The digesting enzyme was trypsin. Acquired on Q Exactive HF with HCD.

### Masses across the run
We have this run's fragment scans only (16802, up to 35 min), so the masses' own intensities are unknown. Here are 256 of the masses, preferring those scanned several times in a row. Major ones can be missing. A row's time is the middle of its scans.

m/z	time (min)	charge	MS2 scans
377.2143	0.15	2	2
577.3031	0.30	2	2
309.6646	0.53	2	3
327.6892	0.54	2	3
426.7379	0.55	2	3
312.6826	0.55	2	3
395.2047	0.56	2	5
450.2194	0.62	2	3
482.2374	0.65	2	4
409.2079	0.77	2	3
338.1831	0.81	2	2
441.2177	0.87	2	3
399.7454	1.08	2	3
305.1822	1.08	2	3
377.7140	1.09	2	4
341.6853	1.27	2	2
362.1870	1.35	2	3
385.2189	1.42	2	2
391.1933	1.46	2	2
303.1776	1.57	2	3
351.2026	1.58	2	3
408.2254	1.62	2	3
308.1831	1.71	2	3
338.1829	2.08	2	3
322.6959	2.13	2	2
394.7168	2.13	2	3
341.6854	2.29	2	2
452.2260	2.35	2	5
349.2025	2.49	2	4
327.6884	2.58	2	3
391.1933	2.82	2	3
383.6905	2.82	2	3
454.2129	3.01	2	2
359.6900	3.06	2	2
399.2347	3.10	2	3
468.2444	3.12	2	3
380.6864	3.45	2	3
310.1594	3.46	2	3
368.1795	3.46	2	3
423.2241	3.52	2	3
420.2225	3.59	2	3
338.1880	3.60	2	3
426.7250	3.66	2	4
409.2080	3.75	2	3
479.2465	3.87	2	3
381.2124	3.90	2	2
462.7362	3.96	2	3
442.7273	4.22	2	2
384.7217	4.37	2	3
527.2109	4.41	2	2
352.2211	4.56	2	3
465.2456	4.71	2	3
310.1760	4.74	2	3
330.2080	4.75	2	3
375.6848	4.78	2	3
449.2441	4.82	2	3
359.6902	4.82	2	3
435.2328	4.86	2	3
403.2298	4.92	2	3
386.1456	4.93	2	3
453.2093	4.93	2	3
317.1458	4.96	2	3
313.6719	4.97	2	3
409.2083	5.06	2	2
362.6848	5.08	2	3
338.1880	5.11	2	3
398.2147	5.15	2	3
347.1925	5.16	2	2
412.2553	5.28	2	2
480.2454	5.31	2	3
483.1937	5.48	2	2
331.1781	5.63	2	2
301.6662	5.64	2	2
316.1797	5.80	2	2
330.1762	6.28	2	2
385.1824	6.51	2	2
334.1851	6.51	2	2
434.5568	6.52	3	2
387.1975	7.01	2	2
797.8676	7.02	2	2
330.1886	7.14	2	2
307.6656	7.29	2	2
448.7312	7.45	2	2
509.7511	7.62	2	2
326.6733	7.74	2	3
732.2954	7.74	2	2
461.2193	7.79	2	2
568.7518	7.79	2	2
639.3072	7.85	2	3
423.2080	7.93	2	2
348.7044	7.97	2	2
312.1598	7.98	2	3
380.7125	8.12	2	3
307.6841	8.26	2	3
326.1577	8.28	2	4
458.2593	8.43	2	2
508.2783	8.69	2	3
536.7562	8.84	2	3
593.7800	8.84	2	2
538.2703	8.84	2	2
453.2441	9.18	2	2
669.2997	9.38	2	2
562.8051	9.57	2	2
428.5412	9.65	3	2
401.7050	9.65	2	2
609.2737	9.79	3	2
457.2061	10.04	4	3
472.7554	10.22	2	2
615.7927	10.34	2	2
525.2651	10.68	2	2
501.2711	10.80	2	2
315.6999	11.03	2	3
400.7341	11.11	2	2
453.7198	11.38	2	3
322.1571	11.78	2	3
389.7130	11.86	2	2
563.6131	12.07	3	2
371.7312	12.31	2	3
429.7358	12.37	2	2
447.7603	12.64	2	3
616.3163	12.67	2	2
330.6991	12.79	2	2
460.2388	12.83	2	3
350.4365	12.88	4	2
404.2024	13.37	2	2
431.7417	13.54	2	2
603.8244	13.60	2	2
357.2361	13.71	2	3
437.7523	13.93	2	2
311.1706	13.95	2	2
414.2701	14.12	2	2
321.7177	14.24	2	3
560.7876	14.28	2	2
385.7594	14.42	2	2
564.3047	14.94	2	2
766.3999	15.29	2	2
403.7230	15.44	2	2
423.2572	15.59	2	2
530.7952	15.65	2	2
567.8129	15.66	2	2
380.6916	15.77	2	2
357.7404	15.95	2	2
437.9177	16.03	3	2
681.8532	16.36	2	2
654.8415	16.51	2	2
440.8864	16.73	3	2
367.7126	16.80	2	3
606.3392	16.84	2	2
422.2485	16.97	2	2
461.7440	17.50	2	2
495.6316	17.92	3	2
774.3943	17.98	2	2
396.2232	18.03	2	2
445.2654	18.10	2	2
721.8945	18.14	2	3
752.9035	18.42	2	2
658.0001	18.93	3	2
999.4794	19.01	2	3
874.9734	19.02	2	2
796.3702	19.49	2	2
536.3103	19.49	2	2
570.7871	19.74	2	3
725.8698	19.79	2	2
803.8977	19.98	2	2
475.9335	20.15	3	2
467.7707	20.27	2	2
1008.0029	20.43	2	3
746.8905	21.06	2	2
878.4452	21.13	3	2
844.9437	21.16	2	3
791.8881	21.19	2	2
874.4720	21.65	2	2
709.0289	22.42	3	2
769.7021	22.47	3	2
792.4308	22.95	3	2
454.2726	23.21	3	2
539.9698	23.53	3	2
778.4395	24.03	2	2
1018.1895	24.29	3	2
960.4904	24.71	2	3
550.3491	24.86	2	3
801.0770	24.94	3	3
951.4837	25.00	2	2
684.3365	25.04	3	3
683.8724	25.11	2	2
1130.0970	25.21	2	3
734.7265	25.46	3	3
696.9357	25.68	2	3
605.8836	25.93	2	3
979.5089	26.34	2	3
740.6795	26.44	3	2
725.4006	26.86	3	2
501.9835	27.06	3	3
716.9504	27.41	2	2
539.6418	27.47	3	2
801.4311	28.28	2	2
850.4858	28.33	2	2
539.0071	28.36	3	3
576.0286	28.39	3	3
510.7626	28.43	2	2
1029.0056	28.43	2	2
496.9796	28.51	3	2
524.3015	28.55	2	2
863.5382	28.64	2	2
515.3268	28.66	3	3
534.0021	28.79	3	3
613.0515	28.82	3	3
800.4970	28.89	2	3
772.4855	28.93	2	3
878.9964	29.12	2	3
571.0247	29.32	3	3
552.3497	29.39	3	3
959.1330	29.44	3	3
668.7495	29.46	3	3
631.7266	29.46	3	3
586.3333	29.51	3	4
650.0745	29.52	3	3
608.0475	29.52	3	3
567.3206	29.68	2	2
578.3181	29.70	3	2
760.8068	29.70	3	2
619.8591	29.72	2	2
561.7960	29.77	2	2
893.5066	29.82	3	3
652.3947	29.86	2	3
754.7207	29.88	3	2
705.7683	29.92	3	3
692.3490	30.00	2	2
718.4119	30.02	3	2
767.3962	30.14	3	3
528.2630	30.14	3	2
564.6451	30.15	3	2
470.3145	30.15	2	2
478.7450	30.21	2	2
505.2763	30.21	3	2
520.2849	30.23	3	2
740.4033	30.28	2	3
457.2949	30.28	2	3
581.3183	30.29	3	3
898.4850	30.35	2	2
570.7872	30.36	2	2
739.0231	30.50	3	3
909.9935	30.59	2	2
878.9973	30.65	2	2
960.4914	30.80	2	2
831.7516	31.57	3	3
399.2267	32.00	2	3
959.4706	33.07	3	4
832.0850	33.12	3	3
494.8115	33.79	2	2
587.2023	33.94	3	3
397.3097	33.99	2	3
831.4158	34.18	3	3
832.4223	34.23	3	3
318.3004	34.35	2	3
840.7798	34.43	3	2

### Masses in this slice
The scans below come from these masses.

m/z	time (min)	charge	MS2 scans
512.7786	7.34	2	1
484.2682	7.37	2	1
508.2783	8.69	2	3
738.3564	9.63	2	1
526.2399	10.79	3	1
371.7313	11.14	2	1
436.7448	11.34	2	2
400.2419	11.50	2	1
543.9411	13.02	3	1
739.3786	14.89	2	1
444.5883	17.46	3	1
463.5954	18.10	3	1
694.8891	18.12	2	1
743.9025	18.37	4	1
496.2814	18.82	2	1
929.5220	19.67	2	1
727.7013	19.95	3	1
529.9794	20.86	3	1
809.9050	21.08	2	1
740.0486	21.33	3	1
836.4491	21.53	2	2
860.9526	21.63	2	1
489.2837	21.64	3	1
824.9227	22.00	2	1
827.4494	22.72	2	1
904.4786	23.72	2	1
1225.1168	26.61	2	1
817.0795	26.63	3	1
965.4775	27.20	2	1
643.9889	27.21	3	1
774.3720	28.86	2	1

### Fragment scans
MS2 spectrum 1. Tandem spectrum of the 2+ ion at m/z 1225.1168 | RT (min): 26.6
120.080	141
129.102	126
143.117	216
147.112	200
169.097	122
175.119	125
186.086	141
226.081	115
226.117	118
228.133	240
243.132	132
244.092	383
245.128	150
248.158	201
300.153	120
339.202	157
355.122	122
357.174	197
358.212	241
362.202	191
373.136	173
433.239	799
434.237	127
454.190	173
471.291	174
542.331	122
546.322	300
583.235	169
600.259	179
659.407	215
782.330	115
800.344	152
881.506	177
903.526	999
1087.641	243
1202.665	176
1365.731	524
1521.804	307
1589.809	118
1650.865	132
Assigned peaks:
y1 +K	147.11
y2 +T	248.16
y3 +N	362.20
y4 +A	433.24
y5 +I	546.32
y6 +L	659.41
y8 +PF	903.53
y10 +AL	1087.64
y11 +D	1202.67
y12 +Y	1365.73
b3 +GGL	228.13
b4 +E	357.17
b6 +NE	600.26
b8 +EA	800.34
y1-H2O	129.10
b5-NH3	454.19
b6-NH3	583.24
b8-H2O	782.33
int. QG	186.09
int. EN-H2O	226.08
int. LE	243.13
int. EN	244.09
int. PF	245.13
int. GLE	300.15
int. ENE-H2O	355.12
int. LPF	358.21
int. ENE	373.14
int. LPFL	471.29
int. PFLIA	542.33
imm F	120.08
Hits:
- GGLENEEAQGVYDALPFLIANTK: very high, 99%

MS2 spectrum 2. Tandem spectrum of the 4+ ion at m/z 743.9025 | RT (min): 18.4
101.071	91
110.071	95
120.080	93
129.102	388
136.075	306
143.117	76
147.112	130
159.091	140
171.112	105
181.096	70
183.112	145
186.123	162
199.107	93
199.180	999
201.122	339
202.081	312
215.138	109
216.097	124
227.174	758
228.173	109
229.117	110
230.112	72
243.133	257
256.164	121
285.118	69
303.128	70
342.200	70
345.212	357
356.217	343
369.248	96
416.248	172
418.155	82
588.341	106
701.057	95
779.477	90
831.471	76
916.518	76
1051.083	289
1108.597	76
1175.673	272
Assigned peaks:
y1 +K	147.11
y3 +PT	345.21
y4 +A	416.25
y7 +HLL	779.48
y11	1175.67
y11++	588.34
y17++	916.52
y20++ +PTA	1051.08
y20+++	701.06
y21++ +D	1108.60
b2 +IL	227.17
b3 +E	356.22
y1-H2O	129.10
y5-H2O++	256.16
a2	199.18
int. PT-CO	171.11
int. PT-H2O	181.10
int. GK	186.12
int. PT	199.11
int. EV-CO	201.12
int. SN	202.08
int. LE-CO	215.14
int. NT	216.10
int. EV	229.12
int. TQ	230.11
int. LE	243.13
int. SNT-H2O	285.12
int. SNT	303.13
int. LEV	342.20
int. SNTD	418.16
imm Q	101.07
imm H	110.07
Hits:
- ILEVSNTDPTATQLEGKPLADHLLAPTK: high, 90%

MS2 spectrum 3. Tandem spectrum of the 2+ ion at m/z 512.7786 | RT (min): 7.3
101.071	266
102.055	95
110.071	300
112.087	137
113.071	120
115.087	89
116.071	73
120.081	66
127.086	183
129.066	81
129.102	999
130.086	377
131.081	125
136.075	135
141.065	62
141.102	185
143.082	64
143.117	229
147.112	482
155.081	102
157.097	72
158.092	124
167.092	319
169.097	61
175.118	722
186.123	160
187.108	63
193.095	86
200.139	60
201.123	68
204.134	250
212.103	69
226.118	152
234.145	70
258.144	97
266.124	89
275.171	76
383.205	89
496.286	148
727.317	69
Assigned peaks:
y1 +K	147.11
y2 +G	204.13
y3 +A	275.17
b2 +AA	143.08
y1-H2O	129.10
y1-NH3	130.09
y2-NH3	187.11
y3-NH3	258.14
a2	115.09
a3	186.12
imm H	110.07
Hits:
- AAAH(+57.02)LTAGAGK: very low, 25%
- (+57.02)-AAAHLTAGAGK: very low, 15%
- anything else: low, 60%
The peaks do not settle the modification site.

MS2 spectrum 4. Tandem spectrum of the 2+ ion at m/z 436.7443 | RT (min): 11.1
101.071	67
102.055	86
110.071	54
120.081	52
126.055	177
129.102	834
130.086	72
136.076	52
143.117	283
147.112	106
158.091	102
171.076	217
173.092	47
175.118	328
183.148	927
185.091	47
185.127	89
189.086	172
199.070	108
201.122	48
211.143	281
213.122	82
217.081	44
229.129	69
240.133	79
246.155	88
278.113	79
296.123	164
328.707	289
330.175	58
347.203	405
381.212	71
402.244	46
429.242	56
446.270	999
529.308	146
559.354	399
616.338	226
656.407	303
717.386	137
Assigned peaks:
y1 +R	175.12
y2 +A	246.16
y3 +T	347.20
y4 +V	446.27
y5 +I	559.35
y6 +P	656.41
y6++	328.71
b2 +ES	217.08
y1-NH3	158.09
y2-NH3	229.13
y3-NH3	330.18
y4-NH3	429.24
b2-H2O	199.07
b3-H2O	296.12
a1	102.06
a2	189.09
int. TA	173.09
int. PI-CO	183.15
int. SP	185.09
int. VT	201.12
int. PI	211.14
Hits:
- ESPIVTAR: very high, 98%

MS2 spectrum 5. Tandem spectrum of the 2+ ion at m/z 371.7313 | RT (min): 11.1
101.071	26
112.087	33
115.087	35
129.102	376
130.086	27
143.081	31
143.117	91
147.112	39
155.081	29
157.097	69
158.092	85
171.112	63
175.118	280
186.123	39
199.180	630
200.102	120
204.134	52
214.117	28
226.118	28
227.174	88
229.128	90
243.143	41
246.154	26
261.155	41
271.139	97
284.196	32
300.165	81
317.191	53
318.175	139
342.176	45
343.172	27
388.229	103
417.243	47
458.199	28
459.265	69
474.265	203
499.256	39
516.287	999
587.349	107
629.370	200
Assigned peaks:
y1 +R	175.12
y2 +A	246.15
y3 +A	317.19
y4 +A	388.23
y5 +A	459.27
y6 +G	516.29
y7 +L	629.37
b2 +LL	227.17
b3 +G	284.20
y1-NH3	158.09
y2-NH3	229.13
y3-NH3	300.17
y6-NH3	499.26
a2	199.18
int. AA-CO	115.09
int. AA	143.08
int. LG-CO	143.12
int. LG	171.11
int. GAA	200.10
int. AAA	214.12
int. GAAA	271.14
imm R-NH3	112.09
Hits:
- LLGAAAAR: very high, 99%

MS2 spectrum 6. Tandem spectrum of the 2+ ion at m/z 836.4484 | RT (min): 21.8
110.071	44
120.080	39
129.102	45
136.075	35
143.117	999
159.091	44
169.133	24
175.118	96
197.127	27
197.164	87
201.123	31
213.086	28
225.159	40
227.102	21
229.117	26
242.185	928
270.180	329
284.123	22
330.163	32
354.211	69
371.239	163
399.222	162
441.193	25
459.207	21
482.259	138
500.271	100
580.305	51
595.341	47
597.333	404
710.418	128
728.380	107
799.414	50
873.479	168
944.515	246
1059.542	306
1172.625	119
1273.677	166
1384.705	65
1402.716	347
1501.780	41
Assigned peaks:
y1 +R	175.12
y3 +PV	371.24
y5 +PE	597.33
y6 +I	710.42
y7 +Y	873.48
y8 +A	944.52
y9 +D	1059.54
y11 +TL	1273.68
y12 +E	1402.72
y13 +V	1501.78
b2 +(+57.02)-LV	270.18
b3 +E	399.22
b4 +T	500.27
b6 +LD	728.38
b7 +A	799.41
b10 +YIP	1172.63
y3-NH3	354.21
y5-NH3	580.31
y12-H2O	1384.71
b4-H2O	482.26
b5-H2O	595.34
a1	143.12
a2	242.19
int. PV-CO	169.13
int. PV	197.13
int. VE-CO	201.12
int. PE	227.10
int. VE	229.12
int. VET	330.16
int. ETLD	459.21
imm Y	136.08
Hits:
- (+57.02)-LVETLDAYIPEPVR: high, 85%
- anything else: very low, 15%

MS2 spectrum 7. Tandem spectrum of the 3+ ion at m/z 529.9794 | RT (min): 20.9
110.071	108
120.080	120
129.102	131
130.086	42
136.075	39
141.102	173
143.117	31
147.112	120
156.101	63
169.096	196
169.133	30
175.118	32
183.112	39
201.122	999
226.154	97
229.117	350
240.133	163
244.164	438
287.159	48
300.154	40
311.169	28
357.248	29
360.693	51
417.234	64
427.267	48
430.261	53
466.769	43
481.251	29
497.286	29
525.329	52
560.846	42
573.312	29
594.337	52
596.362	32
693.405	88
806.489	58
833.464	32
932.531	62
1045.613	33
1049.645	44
Assigned peaks:
y1 +K	147.11
y2 +P	244.16
y3 +I	357.25
y7++	427.27
y9 +PV	1049.65
y9++	525.33
y10++ +A	560.85
y11++ +A	596.36
y12+++ +P	430.26
b2 +DI	229.12
b3 +A	300.15
y1-H2O	129.10
y1-NH3	130.09
y2-H2O	226.15
a2	201.12
int. AP-CO	141.10
int. AP	169.10
int. APA	240.13
int. APAA	311.17
int. PVHF	481.25
int. VHFL	497.29
int. PAAPVH	573.31
int. PVHFL	594.34
int. PVHFLV	693.41
imm H	110.07
imm F	120.08
Hits:
- DIAPAAPVHFLVIPK: very high, 99%

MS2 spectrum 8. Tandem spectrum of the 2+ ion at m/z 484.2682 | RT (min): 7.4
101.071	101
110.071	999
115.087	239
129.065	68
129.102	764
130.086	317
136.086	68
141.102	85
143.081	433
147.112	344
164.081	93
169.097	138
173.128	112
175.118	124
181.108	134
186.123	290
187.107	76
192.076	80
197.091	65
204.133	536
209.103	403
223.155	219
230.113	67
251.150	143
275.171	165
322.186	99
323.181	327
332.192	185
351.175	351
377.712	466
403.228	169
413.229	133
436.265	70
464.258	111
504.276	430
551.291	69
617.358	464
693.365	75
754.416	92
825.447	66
Assigned peaks:
y1 +K	147.11
y2 +G	204.13
y3 +A	275.17
y4 +G	332.19
y5 +A	403.23
y6 +T	504.28
y7 +L	617.36
y8 +H	754.42
y8++	377.71
y9 +A	825.45
y9++	413.23
b2 +AA	143.08
b4 +AH	351.18
b5 +L	464.26
b8 +TAG	693.37
y1-H2O	129.10
y1-NH3	130.09
y2-NH3	187.11
a2	115.09
a3	186.12
a4	323.18
a5	436.27
int. AG-CO	101.07
int. AG	129.07
int. AH-CO	181.11
int. AH	209.10
int. HL-CO	223.16
int. TAG	230.11
int. HL	251.15
int. AHL	322.19
imm H	110.07
Hits:
- AAAHLTAGAGK: very high, 99%

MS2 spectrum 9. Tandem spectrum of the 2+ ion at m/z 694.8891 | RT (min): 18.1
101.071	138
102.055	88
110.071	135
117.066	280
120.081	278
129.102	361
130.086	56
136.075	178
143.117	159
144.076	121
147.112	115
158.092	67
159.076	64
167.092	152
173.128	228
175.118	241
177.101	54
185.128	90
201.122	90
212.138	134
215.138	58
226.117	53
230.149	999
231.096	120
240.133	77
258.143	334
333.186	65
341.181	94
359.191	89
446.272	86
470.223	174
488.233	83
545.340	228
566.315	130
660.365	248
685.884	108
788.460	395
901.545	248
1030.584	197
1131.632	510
Assigned peaks:
y1 +R	175.12
y3 +AS	333.19
y4 +L	446.27
y5 +V	545.34
y6 +D	660.37
y7 +K	788.46
y8 +I	901.55
y9 +E	1030.58
y10 +T	1131.63
y10++	566.32
b2 +(+57.02)-SL	258.14
b3 +T	359.19
b4 +E	488.23
y1-NH3	158.09
b2-H2O	240.13
b3-H2O	341.18
b4-H2O	470.22
a1	117.07
a2	230.15
parent-H2O++	685.88
int. AS	159.08
int. LA	185.13
int. LT	215.14
int. TE	231.10
imm E	102.06
Hits:
- (+57.02)-SLTEIKDVLASR: moderate, 65%
- anything else: very low, 35%

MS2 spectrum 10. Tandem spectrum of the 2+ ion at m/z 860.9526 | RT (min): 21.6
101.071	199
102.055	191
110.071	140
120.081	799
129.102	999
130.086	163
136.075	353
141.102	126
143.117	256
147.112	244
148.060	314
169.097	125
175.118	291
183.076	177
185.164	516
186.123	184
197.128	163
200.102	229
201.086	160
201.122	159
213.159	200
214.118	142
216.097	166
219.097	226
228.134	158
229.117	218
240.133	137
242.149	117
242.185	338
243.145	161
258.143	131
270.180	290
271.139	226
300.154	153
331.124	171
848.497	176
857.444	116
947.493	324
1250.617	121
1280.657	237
Assigned peaks:
y1 +R	175.12
y8	947.49
y11 +GYL	1280.66
b2 +AQ	200.10
b3 +A	271.14
b2-NH3	183.08
a3	243.15
int. GIG	228.13
int. AGI	242.15
imm Q	101.07
imm E	102.06
imm F	120.08
imm Y	136.08
Hits:
- AQAGIGYLPQEASIFR: high, 90%

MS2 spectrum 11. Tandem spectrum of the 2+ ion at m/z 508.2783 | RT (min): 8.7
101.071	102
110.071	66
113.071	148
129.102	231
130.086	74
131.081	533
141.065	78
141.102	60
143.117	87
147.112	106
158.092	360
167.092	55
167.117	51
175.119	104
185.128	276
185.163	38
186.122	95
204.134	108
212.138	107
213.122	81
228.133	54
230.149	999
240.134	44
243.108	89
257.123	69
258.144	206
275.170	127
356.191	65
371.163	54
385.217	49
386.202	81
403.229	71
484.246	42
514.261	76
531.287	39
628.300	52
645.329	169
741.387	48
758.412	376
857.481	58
Assigned peaks:
y1 +K	147.11
y2 +G	204.13
y3 +A	275.17
y4 +Q	403.23
y5 +Q	531.29
y6 +N	645.33
y7 +L	758.41
y8 +V	857.48
b2 +(+57.02)-TV	258.14
b6	741.39
y1-H2O	129.10
y1-NH3	130.09
y2-H2O	186.12
y4-H2O	385.22
y4-NH3	386.20
y5-NH3	514.26
y6-NH3	628.30
b2-H2O	240.13
a1	131.08
a2	230.15
int. LN	228.13
int. NQ	243.11
int. QQ	257.12
int. LNQ	356.19
int. NQQ	371.16
int. LNQQ	484.25
imm Q	101.07
Hits:
- (+57.02)-TVLNQQAGK: high, 85%
- anything else: very low, 15%

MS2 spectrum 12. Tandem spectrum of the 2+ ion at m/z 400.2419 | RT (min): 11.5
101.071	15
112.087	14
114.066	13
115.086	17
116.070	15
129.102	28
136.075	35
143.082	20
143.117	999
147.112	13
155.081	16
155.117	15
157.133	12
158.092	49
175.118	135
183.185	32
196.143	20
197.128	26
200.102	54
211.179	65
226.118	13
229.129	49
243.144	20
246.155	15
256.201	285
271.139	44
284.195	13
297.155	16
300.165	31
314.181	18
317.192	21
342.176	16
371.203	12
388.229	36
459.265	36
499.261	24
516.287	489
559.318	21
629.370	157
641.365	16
Compared with scan 5, the neutral mass is about 57.02 Da heavier. The peaks in common include scan 5's y1, y2, y3, y4, y5, y6 and y7. Shifted by that mass: scan 5's b2 to 284.20.
Assigned peaks:
y1 +R	175.12
y2 +A	246.16
y3 +A	317.19
y4 +A	388.23
y5 +A	459.27
y6 +G	516.29
y7 +L	629.37
b2 +(+57.02)-LL	284.20
y1-NH3	158.09
y2-NH3	229.13
y3-NH3	300.17
y4-NH3	371.20
y6-NH3	499.26
a1	143.12
a2	256.20
int. AA-CO	115.09
int. AA	143.08
int. GAA	200.10
int. GAAA	271.14
imm R-NH3	112.09
Hits:
- (+57.02)-LLGAAAAR: high, 90%

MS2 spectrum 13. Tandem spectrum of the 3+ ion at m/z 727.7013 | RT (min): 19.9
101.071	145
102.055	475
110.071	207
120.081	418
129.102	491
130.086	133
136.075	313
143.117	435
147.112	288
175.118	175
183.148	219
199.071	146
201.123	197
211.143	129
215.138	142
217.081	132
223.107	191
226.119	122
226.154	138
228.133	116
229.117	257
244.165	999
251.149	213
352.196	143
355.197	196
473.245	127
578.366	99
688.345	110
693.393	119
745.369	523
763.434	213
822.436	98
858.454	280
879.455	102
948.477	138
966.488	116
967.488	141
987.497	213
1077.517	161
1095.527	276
Assigned peaks:
y1 +K	147.11
y2 +P	244.17
y6	688.35
y7 +G	745.37
y8 +L	858.45
y9 +E	987.50
b2 +LH	251.15
b3 +T	352.20
b5 +LL	578.37
b6 +D	693.39
b7 +E	822.44
b8 +G	879.46
b9 +S	966.49
b10 +E	1095.53
y1-H2O	129.10
y1-NH3	130.09
y2-H2O	226.15
y3-H2O	355.20
b9-H2O	948.48
b10-H2O	1077.52
int. SE-H2O	199.07
int. LD-CO	201.12
int. TL	215.14
int. SE	217.08
int. LD	229.12
imm E	102.06
imm H	110.07
b9 M+1	967.49
Hits:
- LHTLLDEGSEVELGSDLEPK: very high, 99%

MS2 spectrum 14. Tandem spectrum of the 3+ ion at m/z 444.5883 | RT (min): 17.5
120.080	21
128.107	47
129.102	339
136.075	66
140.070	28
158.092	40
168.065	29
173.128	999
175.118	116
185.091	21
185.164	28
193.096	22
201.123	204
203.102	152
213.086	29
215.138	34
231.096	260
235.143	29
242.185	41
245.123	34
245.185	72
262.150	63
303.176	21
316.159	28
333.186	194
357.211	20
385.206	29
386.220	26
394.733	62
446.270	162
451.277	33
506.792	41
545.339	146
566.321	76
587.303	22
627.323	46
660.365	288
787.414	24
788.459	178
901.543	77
Assigned peaks:
y1 +R	175.12
y2 +S	262.15
y3 +A	333.19
y4 +L	446.27
y5 +V	545.34
y6 +D	660.37
y7 +K	788.46
y7++	394.73
y8 +I	901.54
y8++	451.28
y10++ +TE	566.32
b2 +SL	201.12
b7	787.41
y1-NH3	158.09
y2-NH3	245.12
y3-NH3	316.16
y7-NH3++	386.22
y9-H2O++	506.79
b7-H2O++	385.21
a2	173.13
int. TE-CO	203.10
int. TE-H2O	213.09
int. LT	215.14
int. TE	231.10
int. IK	242.19
int. IKD	357.21
Hits:
- SLTEIKDVLASR: very high, 99%

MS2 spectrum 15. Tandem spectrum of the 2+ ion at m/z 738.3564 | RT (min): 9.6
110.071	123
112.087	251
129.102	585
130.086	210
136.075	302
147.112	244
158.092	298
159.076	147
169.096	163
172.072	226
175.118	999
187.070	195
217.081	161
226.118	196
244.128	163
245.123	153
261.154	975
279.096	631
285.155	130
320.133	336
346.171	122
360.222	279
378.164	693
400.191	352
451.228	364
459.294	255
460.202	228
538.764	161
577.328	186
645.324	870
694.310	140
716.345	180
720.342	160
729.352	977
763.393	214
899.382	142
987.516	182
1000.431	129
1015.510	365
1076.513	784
Assigned peaks:
y1 +R	175.12
y5	577.33
y7 +GE	763.39
y10 +PSE	1076.51
y10++	538.76
y12++ +GR	645.32
b1 +(+57.02)-E	187.07
b3 +GR	400.19
b8	899.38
b9 +T	1000.43
y1-NH3	158.09
y2-NH3	245.12
y3-NH3	346.17
a1	159.08
parent-H2O++	729.35
int. SE	217.08
imm R-NH3	112.09
Hits:
- (+57.02)-EGRPSEGETLTSR: moderate, 70%
- anything else: very low, 30%

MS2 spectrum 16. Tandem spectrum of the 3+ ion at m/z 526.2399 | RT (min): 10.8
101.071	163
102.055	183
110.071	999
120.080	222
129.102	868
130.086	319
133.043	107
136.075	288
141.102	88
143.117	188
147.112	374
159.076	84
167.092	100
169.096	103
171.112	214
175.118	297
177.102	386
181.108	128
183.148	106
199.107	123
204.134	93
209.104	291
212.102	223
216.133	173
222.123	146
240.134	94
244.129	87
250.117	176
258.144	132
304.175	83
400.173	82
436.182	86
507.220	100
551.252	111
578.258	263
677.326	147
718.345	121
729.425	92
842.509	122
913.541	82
Assigned peaks:
y1 +K	147.11
y3 +C(+57.02)E	436.18
y4 +A	507.22
y5 +A	578.26
y6 +V	677.33
y10++	551.25
b2 +TP	199.11
y1-H2O	129.10
y1-NH3	130.09
y2-H2O	258.14
a2	171.11
imm E	102.06
imm H	110.07
imm C(cam)	133.04
imm Y	136.08
Hits:
- TPNYSAEHVAAC(+57.02)EK: very high, 99%

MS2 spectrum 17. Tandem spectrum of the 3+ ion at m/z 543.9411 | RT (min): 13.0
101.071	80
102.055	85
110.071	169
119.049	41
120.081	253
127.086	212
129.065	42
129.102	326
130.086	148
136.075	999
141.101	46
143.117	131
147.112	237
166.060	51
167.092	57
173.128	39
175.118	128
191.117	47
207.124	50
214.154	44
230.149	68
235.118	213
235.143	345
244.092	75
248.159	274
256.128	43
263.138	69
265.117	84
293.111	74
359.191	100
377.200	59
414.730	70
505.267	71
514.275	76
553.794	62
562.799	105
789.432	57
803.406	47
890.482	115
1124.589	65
Assigned peaks:
y1 +K	147.11
y2 +T	248.16
y3 +E	377.20
y7	789.43
y8 +T	890.48
y9++ +H	514.28
y10 +P	1124.59
y10++	562.80
b2 +VY	263.14
y1-H2O	129.10
y1-NH3	130.09
y2-H2O	230.15
y3-H2O	359.19
y9-H2O++	505.27
y10-H2O++	553.79
a2	235.14
int. PH-CO	207.12
int. PH	235.12
int. EN	244.09
int. YE-CO	265.12
int. YE	293.11
imm E	102.06
imm H	110.07
imm Y	136.08
Hits:
- VYENPHTGELIETK: very high, 99%

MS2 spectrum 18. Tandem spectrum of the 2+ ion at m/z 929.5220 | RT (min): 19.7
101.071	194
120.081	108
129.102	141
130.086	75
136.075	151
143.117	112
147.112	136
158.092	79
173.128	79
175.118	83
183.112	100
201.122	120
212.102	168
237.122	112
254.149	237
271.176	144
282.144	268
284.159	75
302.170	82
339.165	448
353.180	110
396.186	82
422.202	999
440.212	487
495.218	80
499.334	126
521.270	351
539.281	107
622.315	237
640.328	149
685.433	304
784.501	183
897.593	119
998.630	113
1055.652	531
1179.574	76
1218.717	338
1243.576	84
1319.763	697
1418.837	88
Assigned peaks:
y1 +K	147.11
y4 +RPV	499.33
y6 +SV	685.43
y7 +V	784.50
y8 +L	897.59
y9 +T	998.63
y10 +G	1055.65
y11 +Y	1218.72
y12 +T	1319.76
y13 +V	1418.84
b3 +(-17.03)-QVQ	339.17
b4 +T	440.21
b5 +V	539.28
b6 +T	640.33
y1-H2O	129.10
y1-NH3	130.09
b4-H2O	422.20
b5-H2O	521.27
b6-H2O	622.32
a2	183.11
int. TV-CO	173.13
int. TV	201.12
int. TVT-H2O	284.16
int. TVT	302.17
imm Q	101.07
imm Y	136.08
Hits:
- (-17.03)-QVQTVTYGTLVSVRPVK: very high, 99%

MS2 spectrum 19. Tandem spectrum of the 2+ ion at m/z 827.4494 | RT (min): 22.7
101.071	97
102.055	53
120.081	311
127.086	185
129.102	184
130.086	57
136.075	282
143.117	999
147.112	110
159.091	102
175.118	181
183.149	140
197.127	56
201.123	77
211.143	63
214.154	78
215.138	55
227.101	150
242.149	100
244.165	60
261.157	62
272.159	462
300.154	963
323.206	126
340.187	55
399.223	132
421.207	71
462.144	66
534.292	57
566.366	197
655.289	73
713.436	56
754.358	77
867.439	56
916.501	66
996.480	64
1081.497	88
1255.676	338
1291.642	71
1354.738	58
Assigned peaks: no assignments
Hits: no reliable match

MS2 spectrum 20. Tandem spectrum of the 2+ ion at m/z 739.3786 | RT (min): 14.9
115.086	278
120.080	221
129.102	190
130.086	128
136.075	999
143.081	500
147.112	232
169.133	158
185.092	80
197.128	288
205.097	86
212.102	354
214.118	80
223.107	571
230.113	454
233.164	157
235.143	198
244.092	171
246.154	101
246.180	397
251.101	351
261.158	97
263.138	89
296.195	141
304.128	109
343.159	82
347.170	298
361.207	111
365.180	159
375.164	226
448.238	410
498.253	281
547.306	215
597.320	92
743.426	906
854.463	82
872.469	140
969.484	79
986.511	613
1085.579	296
Assigned peaks:
y1 +K	147.11
y2 +V	246.18
y3 +D	361.21
y4 +S	448.24
y5 +V	547.31
y7 +PV	743.43
y8 +E	872.47
y9 +N	986.51
y10 +V	1085.58
b2 +AA	143.08
b3 +S	230.11
y1-H2O	129.10
y1-NH3	130.09
y8-H2O	854.46
y9-NH3	969.48
b3-H2O	212.10
b4-H2O	375.16
a2	115.09
int. PV-CO	169.13
int. PV	197.13
int. VN	214.12
int. SY-CO	223.11
int. YV-CO	235.14
int. NE	244.09
int. SY	251.10
int. YV	263.14
int. PVV	296.20
int. VNE	343.16
int. PVVSD	498.25
int. PVVSDV	597.32
imm Y	136.08
Hits:
- AASYVNEPVVSDVK: very high, 99%

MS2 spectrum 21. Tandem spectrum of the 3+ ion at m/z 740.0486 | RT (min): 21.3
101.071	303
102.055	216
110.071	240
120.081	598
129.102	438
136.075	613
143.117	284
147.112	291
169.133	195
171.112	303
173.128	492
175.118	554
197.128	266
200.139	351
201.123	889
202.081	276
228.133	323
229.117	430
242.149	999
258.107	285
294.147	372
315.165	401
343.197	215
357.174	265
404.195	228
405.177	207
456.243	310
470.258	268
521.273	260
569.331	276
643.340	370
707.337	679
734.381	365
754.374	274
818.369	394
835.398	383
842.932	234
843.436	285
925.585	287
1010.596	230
Assigned peaks:
y1 +K	147.11
y2 +M(+15.99)	294.15
y4 +VQ	521.27
y6 +GE	707.34
y7 +Q	835.40
b3 +AGL	242.15
b5 +VD	456.24
b6 +I	569.33
y1-H2O	129.10
y3-H2O	404.20
y3-NH3	405.18
y6-CH4SO	643.34
y7-NH3	818.37
a2	101.07
int. EVQ	357.17
imm E	102.06
Hits:
- AGLVDILGTSGVSNVQGEVQM(+15.99)K: high, 90%

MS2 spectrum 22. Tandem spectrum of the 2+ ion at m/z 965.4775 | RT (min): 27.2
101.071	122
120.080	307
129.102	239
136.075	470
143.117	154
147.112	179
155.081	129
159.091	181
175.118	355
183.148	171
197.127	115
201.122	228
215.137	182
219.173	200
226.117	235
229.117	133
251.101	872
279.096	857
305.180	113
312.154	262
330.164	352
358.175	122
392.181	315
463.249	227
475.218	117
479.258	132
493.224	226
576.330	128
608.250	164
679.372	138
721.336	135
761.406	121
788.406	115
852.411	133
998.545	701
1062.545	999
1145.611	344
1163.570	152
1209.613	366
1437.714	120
Assigned peaks:
y1 +K	147.11
y3 +SA	305.18
y5 +GT	463.25
y6 +L	576.33
y8 +M(+15.99)E	852.41
y10 +PI	1062.55
y11 +F	1209.61
y13 +DL	1437.71
b2 +DY	279.10
b3 +L	392.18
b4 +T	493.22
b5 +D	608.25
b6 +L	721.34
y1-H2O	129.10
y2-NH3	201.12
y8-CH4SO	788.41
y10-CH4SO	998.55
y11-CH4SO	1145.61
b4-H2O	475.22
a2	251.10
int. LT-H2O	197.13
int. LT	215.14
int. DL	229.12
int. LTD-H2O	312.15
int. LTD	330.16
int. PIM(+15.99)	358.18
imm F	120.08
imm Y	136.08
Hits:
- DYLTDLFPIM(+15.99)ELGTSAK: very high, 99%

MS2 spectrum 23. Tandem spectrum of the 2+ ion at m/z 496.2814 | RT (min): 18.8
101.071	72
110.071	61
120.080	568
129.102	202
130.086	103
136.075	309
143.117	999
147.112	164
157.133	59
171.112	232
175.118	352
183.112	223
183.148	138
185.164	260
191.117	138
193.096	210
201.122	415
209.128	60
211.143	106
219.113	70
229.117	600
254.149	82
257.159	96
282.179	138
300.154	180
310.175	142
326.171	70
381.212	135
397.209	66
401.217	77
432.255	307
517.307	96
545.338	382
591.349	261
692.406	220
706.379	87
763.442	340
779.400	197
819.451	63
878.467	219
Assigned peaks:
y1 +R	175.12
y4 +SAV	432.26
y5 +L	545.34
y6 +F	692.41
y7 +A	763.44
y8 +D	878.47
b2 +LD	229.12
b3 +A	300.15
y2-NH3	257.16
a2	201.12
int. AV-CO	143.12
int. AV	171.11
int. AF-CO	191.12
int. AF	219.11
imm F	120.08
Hits:
- LDAFLSAVR: very high, 99%

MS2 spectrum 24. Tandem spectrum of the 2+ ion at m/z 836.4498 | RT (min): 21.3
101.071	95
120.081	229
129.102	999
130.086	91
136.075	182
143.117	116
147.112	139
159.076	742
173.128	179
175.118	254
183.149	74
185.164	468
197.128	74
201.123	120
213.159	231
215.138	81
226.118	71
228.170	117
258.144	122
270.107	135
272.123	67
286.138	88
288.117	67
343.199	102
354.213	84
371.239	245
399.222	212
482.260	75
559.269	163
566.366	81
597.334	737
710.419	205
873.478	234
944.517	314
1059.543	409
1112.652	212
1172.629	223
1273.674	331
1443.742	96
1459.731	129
The same precursor as scan 6. A modification may sit on another residue here, which would move the fragments between the two sites. Recurring here: scan 6's y1, y3, y5, y6, y7, y8, y9 and y11.
Assigned peaks:
y1 +R	175.12
y3 +PV	371.24
y5 +PE	597.33
y6 +I	710.42
y7 +Y	873.48
y8 +A	944.52
y9 +D	1059.54
y11 +TL	1273.67
y12 +E(+57.02)	1459.73
b2 +LV	213.16
b3 +E(+57.02)	399.22
y3-NH3	354.21
b4-H2O	482.26
a2	185.16
int. PV	197.13
int. TL	215.14
int. VE(+57.02)-CO	258.14
int. E(+57.02)T-H2O	270.11
int. VE(+57.02)	286.14
int. E(+57.02)T	288.12
imm Y	136.08
Hits:
- LVE(+57.02)TLDAYIPEPVR: high, 85%
- anything else: very low, 15%

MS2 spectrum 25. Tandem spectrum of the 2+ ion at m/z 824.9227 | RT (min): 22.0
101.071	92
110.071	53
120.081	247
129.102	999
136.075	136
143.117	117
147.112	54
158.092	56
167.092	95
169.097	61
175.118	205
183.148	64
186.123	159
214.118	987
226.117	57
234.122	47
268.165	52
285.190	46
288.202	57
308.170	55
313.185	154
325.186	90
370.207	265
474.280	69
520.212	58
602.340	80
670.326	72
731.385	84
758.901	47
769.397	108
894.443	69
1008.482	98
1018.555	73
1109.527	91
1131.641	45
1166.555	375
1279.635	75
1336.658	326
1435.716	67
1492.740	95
Assigned peaks:
y1 +R	175.12
y2 +L	288.20
y3 +W	474.28
y4 +Q	602.34
y5 +E	731.39
y6 +Y	894.44
y7 +N	1008.48
y8 +T	1109.53
y9 +G	1166.56
y10 +L	1279.64
y11 +G	1336.66
y12 +V	1435.72
y13 +G	1492.74
b2 +(+57.02)-VG	214.12
b3 +V	313.19
b4 +G	370.21
y1-NH3	158.09
a1	129.10
a2	186.12
a3	285.19
imm Q	101.07
imm Y	136.08
Hits:
- (+57.02)-VGVGLGTNYEQWLR: high, 85%
- anything else: very low, 15%

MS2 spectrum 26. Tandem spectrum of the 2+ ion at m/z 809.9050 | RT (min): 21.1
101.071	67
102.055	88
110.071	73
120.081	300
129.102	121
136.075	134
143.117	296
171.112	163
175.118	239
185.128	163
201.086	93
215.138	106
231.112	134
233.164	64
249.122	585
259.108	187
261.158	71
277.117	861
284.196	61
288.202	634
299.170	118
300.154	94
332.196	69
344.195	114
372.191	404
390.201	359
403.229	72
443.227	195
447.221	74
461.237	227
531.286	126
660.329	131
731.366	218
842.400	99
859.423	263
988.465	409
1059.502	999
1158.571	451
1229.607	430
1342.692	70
Assigned peaks:
y1 +R	175.12
y2 +L	288.20
y3 +D	403.23
y4 +Q	531.29
y5 +E	660.33
y6 +A	731.37
y7 +Q	859.42
y8 +E	988.47
y9 +A	1059.50
y10 +V	1158.57
y11 +A	1229.61
y12 +I	1342.69
b2 +EF	277.12
b3 +I	390.20
b4 +A	461.24
y7-NH3	842.40
b2-H2O	259.11
b3-H2O	372.19
b4-H2O	443.23
a1	102.06
a2	249.12
int. AV-CO	143.12
int. AV	171.11
int. IA	185.13
int. AE	201.09
int. FI-CO	233.16
int. FI	261.16
int. IAV	284.20
int. VAE	300.15
int. FIA	332.20
imm Q	101.07
imm F	120.08
Hits:
- EFIAVAEQAEQDLR: very high, 99%

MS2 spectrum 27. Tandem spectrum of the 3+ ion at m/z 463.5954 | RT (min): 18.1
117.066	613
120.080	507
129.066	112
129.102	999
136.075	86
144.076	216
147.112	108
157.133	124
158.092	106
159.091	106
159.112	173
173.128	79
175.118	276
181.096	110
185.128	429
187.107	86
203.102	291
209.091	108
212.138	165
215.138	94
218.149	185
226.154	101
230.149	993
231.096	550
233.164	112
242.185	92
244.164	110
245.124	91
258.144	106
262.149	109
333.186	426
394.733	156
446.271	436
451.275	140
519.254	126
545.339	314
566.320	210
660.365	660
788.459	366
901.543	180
Against scan 14, the neutral mass is about 57.02 Da heavier. Recurring here: scan 14's y4, y5, y6, y7, y7++, y8, y8++ and y10++. Shifted by that mass: that scan's b2 to 258.14.
Assigned peaks:
y1 +R	175.12
y2 +S	262.15
y3 +A	333.19
y4 +L	446.27
y5 +V	545.34
y6 +D	660.37
y7 +K	788.46
y7++	394.73
y8 +I	901.54
y8++	451.28
y10++ +TE	566.32
b2 +(+57.02)-SL	258.14
y1-NH3	158.09
y2-NH3	245.12
a1	117.07
a2	230.15
int. LA-CO	157.13
int. LA	185.13
int. TE-CO	203.10
int. LT	215.14
int. TE	231.10
int. IK	242.19
Hits:
- (+57.02)-SLTEIKDVLASR: moderate, 65%
- anything else: very low, 35%

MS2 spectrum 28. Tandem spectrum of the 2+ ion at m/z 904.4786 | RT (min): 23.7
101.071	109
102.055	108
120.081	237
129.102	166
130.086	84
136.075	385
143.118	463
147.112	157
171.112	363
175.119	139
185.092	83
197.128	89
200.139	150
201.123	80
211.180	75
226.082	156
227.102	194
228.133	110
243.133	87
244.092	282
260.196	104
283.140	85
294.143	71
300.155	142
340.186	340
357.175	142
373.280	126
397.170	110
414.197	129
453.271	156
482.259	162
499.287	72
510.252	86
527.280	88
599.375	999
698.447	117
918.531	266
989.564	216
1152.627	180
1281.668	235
Assigned peaks:
y1 +K	147.11
y2 +L	260.20
y3 +L	373.28
y5 +PE	599.38
y6 +V	698.45
y8 +GY	918.53
y9 +A	989.56
y10 +Y	1152.63
y11 +E	1281.67
b2 +GI	171.11
b3 +E	300.16
b4 +N	414.20
b5 +I	527.28
y1-H2O	129.10
y1-NH3	130.09
b4-NH3	397.17
b5-NH3	510.25
a2	143.12
a5	499.29
int. VP	197.13
int. NI-CO	200.14
int. EN-H2O	226.08
int. PE	227.10
int. NI	228.13
int. IE	243.13
int. EN	244.09
int. PEL	340.19
int. IEN	357.18
int. PELL	453.27
imm E	102.06
imm Y	136.08
Hits:
- GIENIEYAGYVPELLK: very high, 99%

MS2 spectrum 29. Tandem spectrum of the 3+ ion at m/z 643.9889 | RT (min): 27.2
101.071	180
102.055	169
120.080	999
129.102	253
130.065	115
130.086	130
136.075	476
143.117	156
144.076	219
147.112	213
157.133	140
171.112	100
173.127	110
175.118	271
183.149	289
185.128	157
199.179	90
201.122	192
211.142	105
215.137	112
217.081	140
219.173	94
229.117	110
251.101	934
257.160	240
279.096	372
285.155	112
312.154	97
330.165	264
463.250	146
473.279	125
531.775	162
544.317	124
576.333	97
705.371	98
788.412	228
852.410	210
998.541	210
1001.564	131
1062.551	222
The same neutral mass as scan 22, in a different charge state and at about the same time. The peaks in common include scan 22's b2, y1, y5, y6, y8 and y10.
Assigned peaks:
y1 +K	147.11
y5	463.25
y6 +L	576.33
y7 +E	705.37
y8 +M(+15.99)	852.41
y10 +PI	1062.55
y10++	531.78
b2 +DY	279.10
y1-H2O	129.10
y1-NH3	130.09
y2-NH3	201.12
y8-CH4SO	788.41
y10-CH4SO	998.54
a2	251.10
int. LG-CO	143.12
int. LG	171.11
int. PI-CO	183.15
int. PI	211.14
int. LT	215.14
int. TD	217.08
int. DL	229.12
int. LTD-H2O	312.15
int. LTD	330.17
imm E	102.06
imm F	120.08
imm Y	136.08
Hits:
- DYLTDLFPIM(+15.99)ELGTSAK: high, 90%

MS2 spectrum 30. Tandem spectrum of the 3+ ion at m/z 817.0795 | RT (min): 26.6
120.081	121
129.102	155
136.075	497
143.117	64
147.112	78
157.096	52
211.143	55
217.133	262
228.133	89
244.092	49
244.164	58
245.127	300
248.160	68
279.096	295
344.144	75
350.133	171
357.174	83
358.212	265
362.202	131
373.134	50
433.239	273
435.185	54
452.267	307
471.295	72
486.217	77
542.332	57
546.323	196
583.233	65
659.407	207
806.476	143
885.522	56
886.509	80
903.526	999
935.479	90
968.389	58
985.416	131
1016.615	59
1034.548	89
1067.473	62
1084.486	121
Same neutral mass as scan 1, in a different charge state and at about the same time. Shared peaks include scan 1's b4, y1, y2, y3, y4, y5, y6 and y8.
Assigned peaks:
y1 +K	147.11
y2 +T	248.16
y3 +N	362.20
y4 +A	433.24
y5 +I	546.32
y6 +L	659.41
y7 +F	806.48
y8 +P	903.53
y8++	452.27
y9 +L	1016.62
b3 +GGL	228.13
b4 +E	357.17
b10	985.42
b11 +V	1084.49
y1-H2O	129.10
y8-H2O	885.52
b6-NH3	583.23
b10-NH3	968.39
int. GV	157.10
int. LP	211.14
int. PF-CO	217.13
int. EN	244.09
int. PF	245.13
int. YD	279.10
int. YDA	350.13
int. LPF	358.21
int. ENE	373.13
int. GVYD	435.19
int. LPFL	471.30
int. LENE	486.22
int. PFLIA	542.33
imm F	120.08
imm Y	136.08
Hits:
- GGLENEEAQGVYDALPFLIANTK: very high, 99%

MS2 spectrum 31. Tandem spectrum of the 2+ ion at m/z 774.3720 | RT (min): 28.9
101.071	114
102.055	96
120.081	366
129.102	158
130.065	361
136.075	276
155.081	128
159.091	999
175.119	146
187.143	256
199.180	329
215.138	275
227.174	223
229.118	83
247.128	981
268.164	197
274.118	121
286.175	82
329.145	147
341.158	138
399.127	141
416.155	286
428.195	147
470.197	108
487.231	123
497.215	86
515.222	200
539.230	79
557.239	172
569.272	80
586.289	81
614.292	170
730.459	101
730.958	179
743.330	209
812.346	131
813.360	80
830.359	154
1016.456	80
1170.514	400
Assigned peaks:
y2 +LD	247.13
b4	416.16
b5 +V	515.22
b6 +V	614.29
b7 +E	743.33
b8 +S	830.36
b9 +W	1016.46
y2-H2O	229.12
b5-H2O	497.22
b8-H2O	812.35
b11-H2O	1170.51
a5	487.23
int. TL-CO	187.14
int. LL-CO	199.18
int. TL	215.14
int. LL	227.17
int. ATL-H2O	268.16
int. SW	274.12
int. ATL	286.18
int. GGDV	329.15
imm E	102.06
imm W	159.09
Hits:
- WGGDVVESWATLLD: very high, 99%

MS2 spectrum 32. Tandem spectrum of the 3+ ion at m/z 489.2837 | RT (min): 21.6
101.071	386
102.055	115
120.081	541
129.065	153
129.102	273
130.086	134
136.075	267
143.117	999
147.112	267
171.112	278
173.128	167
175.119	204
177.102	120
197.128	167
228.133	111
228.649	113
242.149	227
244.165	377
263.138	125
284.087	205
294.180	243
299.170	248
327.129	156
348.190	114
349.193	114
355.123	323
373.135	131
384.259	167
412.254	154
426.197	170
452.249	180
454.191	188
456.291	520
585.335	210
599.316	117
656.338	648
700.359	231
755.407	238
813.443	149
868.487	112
Assigned peaks:
y1 +R	175.12
y4 +PAL	456.29
y4++	228.65
y5 +E	585.34
y6 +D	700.36
y7 +I	813.44
b2 +AG	129.07
b3 +I	242.15
b4 +G	299.17
b5 +I	412.25
a2	101.07
a5	384.26
int. GIG	228.13
imm E	102.06
Hits:
- AGIGIIQIDEPALR: very high, 99%
Looks chimeric with: EGDAVQLVGFGTFK (3+), giving y1 147.11, y2 294.18, b4 373.14, y4 452.25, y5 599.32, y6 656.34, y7 755.41, y8 868.49

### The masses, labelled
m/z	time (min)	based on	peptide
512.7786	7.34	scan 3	AAAH(+57.02)LTAGAGK (only a guess)
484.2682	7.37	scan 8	AAAHLTAGAGK
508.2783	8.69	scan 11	(+57.02)-TVLNQQAGK
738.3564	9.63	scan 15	(+57.02)-EGRPSEGETLTSR (uncertain)
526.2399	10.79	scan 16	TPNYSAEHVAAC(+57.02)EK
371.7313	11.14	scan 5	LLGAAAAR
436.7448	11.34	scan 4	ESPIVTAR
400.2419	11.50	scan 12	(+57.02)-LLGAAAAR
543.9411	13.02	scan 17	VYENPHTGELIETK
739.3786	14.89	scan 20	AASYVNEPVVSDVK
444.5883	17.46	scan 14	SLTEIKDVLASR
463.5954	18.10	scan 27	(+57.02)-SLTEIKDVLASR (uncertain)
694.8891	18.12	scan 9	(+57.02)-SLTEIKDVLASR (uncertain)
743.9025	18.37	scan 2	ILEVSNTDPTATQLEGKPLADHLLAPTK
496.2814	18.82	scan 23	LDAFLSAVR
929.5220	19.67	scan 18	(-17.03)-QVQTVTYGTLVSVRPVK
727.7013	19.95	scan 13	LHTLLDEGSEVELGSDLEPK
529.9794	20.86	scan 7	DIAPAAPVHFLVIPK
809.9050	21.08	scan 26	EFIAVAEQAEQDLR
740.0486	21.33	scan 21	AGLVDILGTSGVSNVQGEVQM(+15.99)K
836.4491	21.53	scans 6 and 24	LVE(+57.02)TLDAYIPEPVR
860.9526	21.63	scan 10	AQAGIGYLPQEASIFR
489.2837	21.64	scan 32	AGIGIIQIDEPALR
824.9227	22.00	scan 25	(+57.02)-VGVGLGTNYEQWLR
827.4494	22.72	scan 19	unknown
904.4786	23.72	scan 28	GIENIEYAGYVPELLK
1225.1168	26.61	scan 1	GGLENEEAQGVYDALPFLIANTK
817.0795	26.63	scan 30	GGLENEEAQGVYDALPFLIANTK
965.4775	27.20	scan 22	DYLTDLFPIM(+15.99)ELGTSAK
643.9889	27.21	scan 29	DYLTDLFPIM(+15.99)ELGTSAK
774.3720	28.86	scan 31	WGGDVVESWATLLD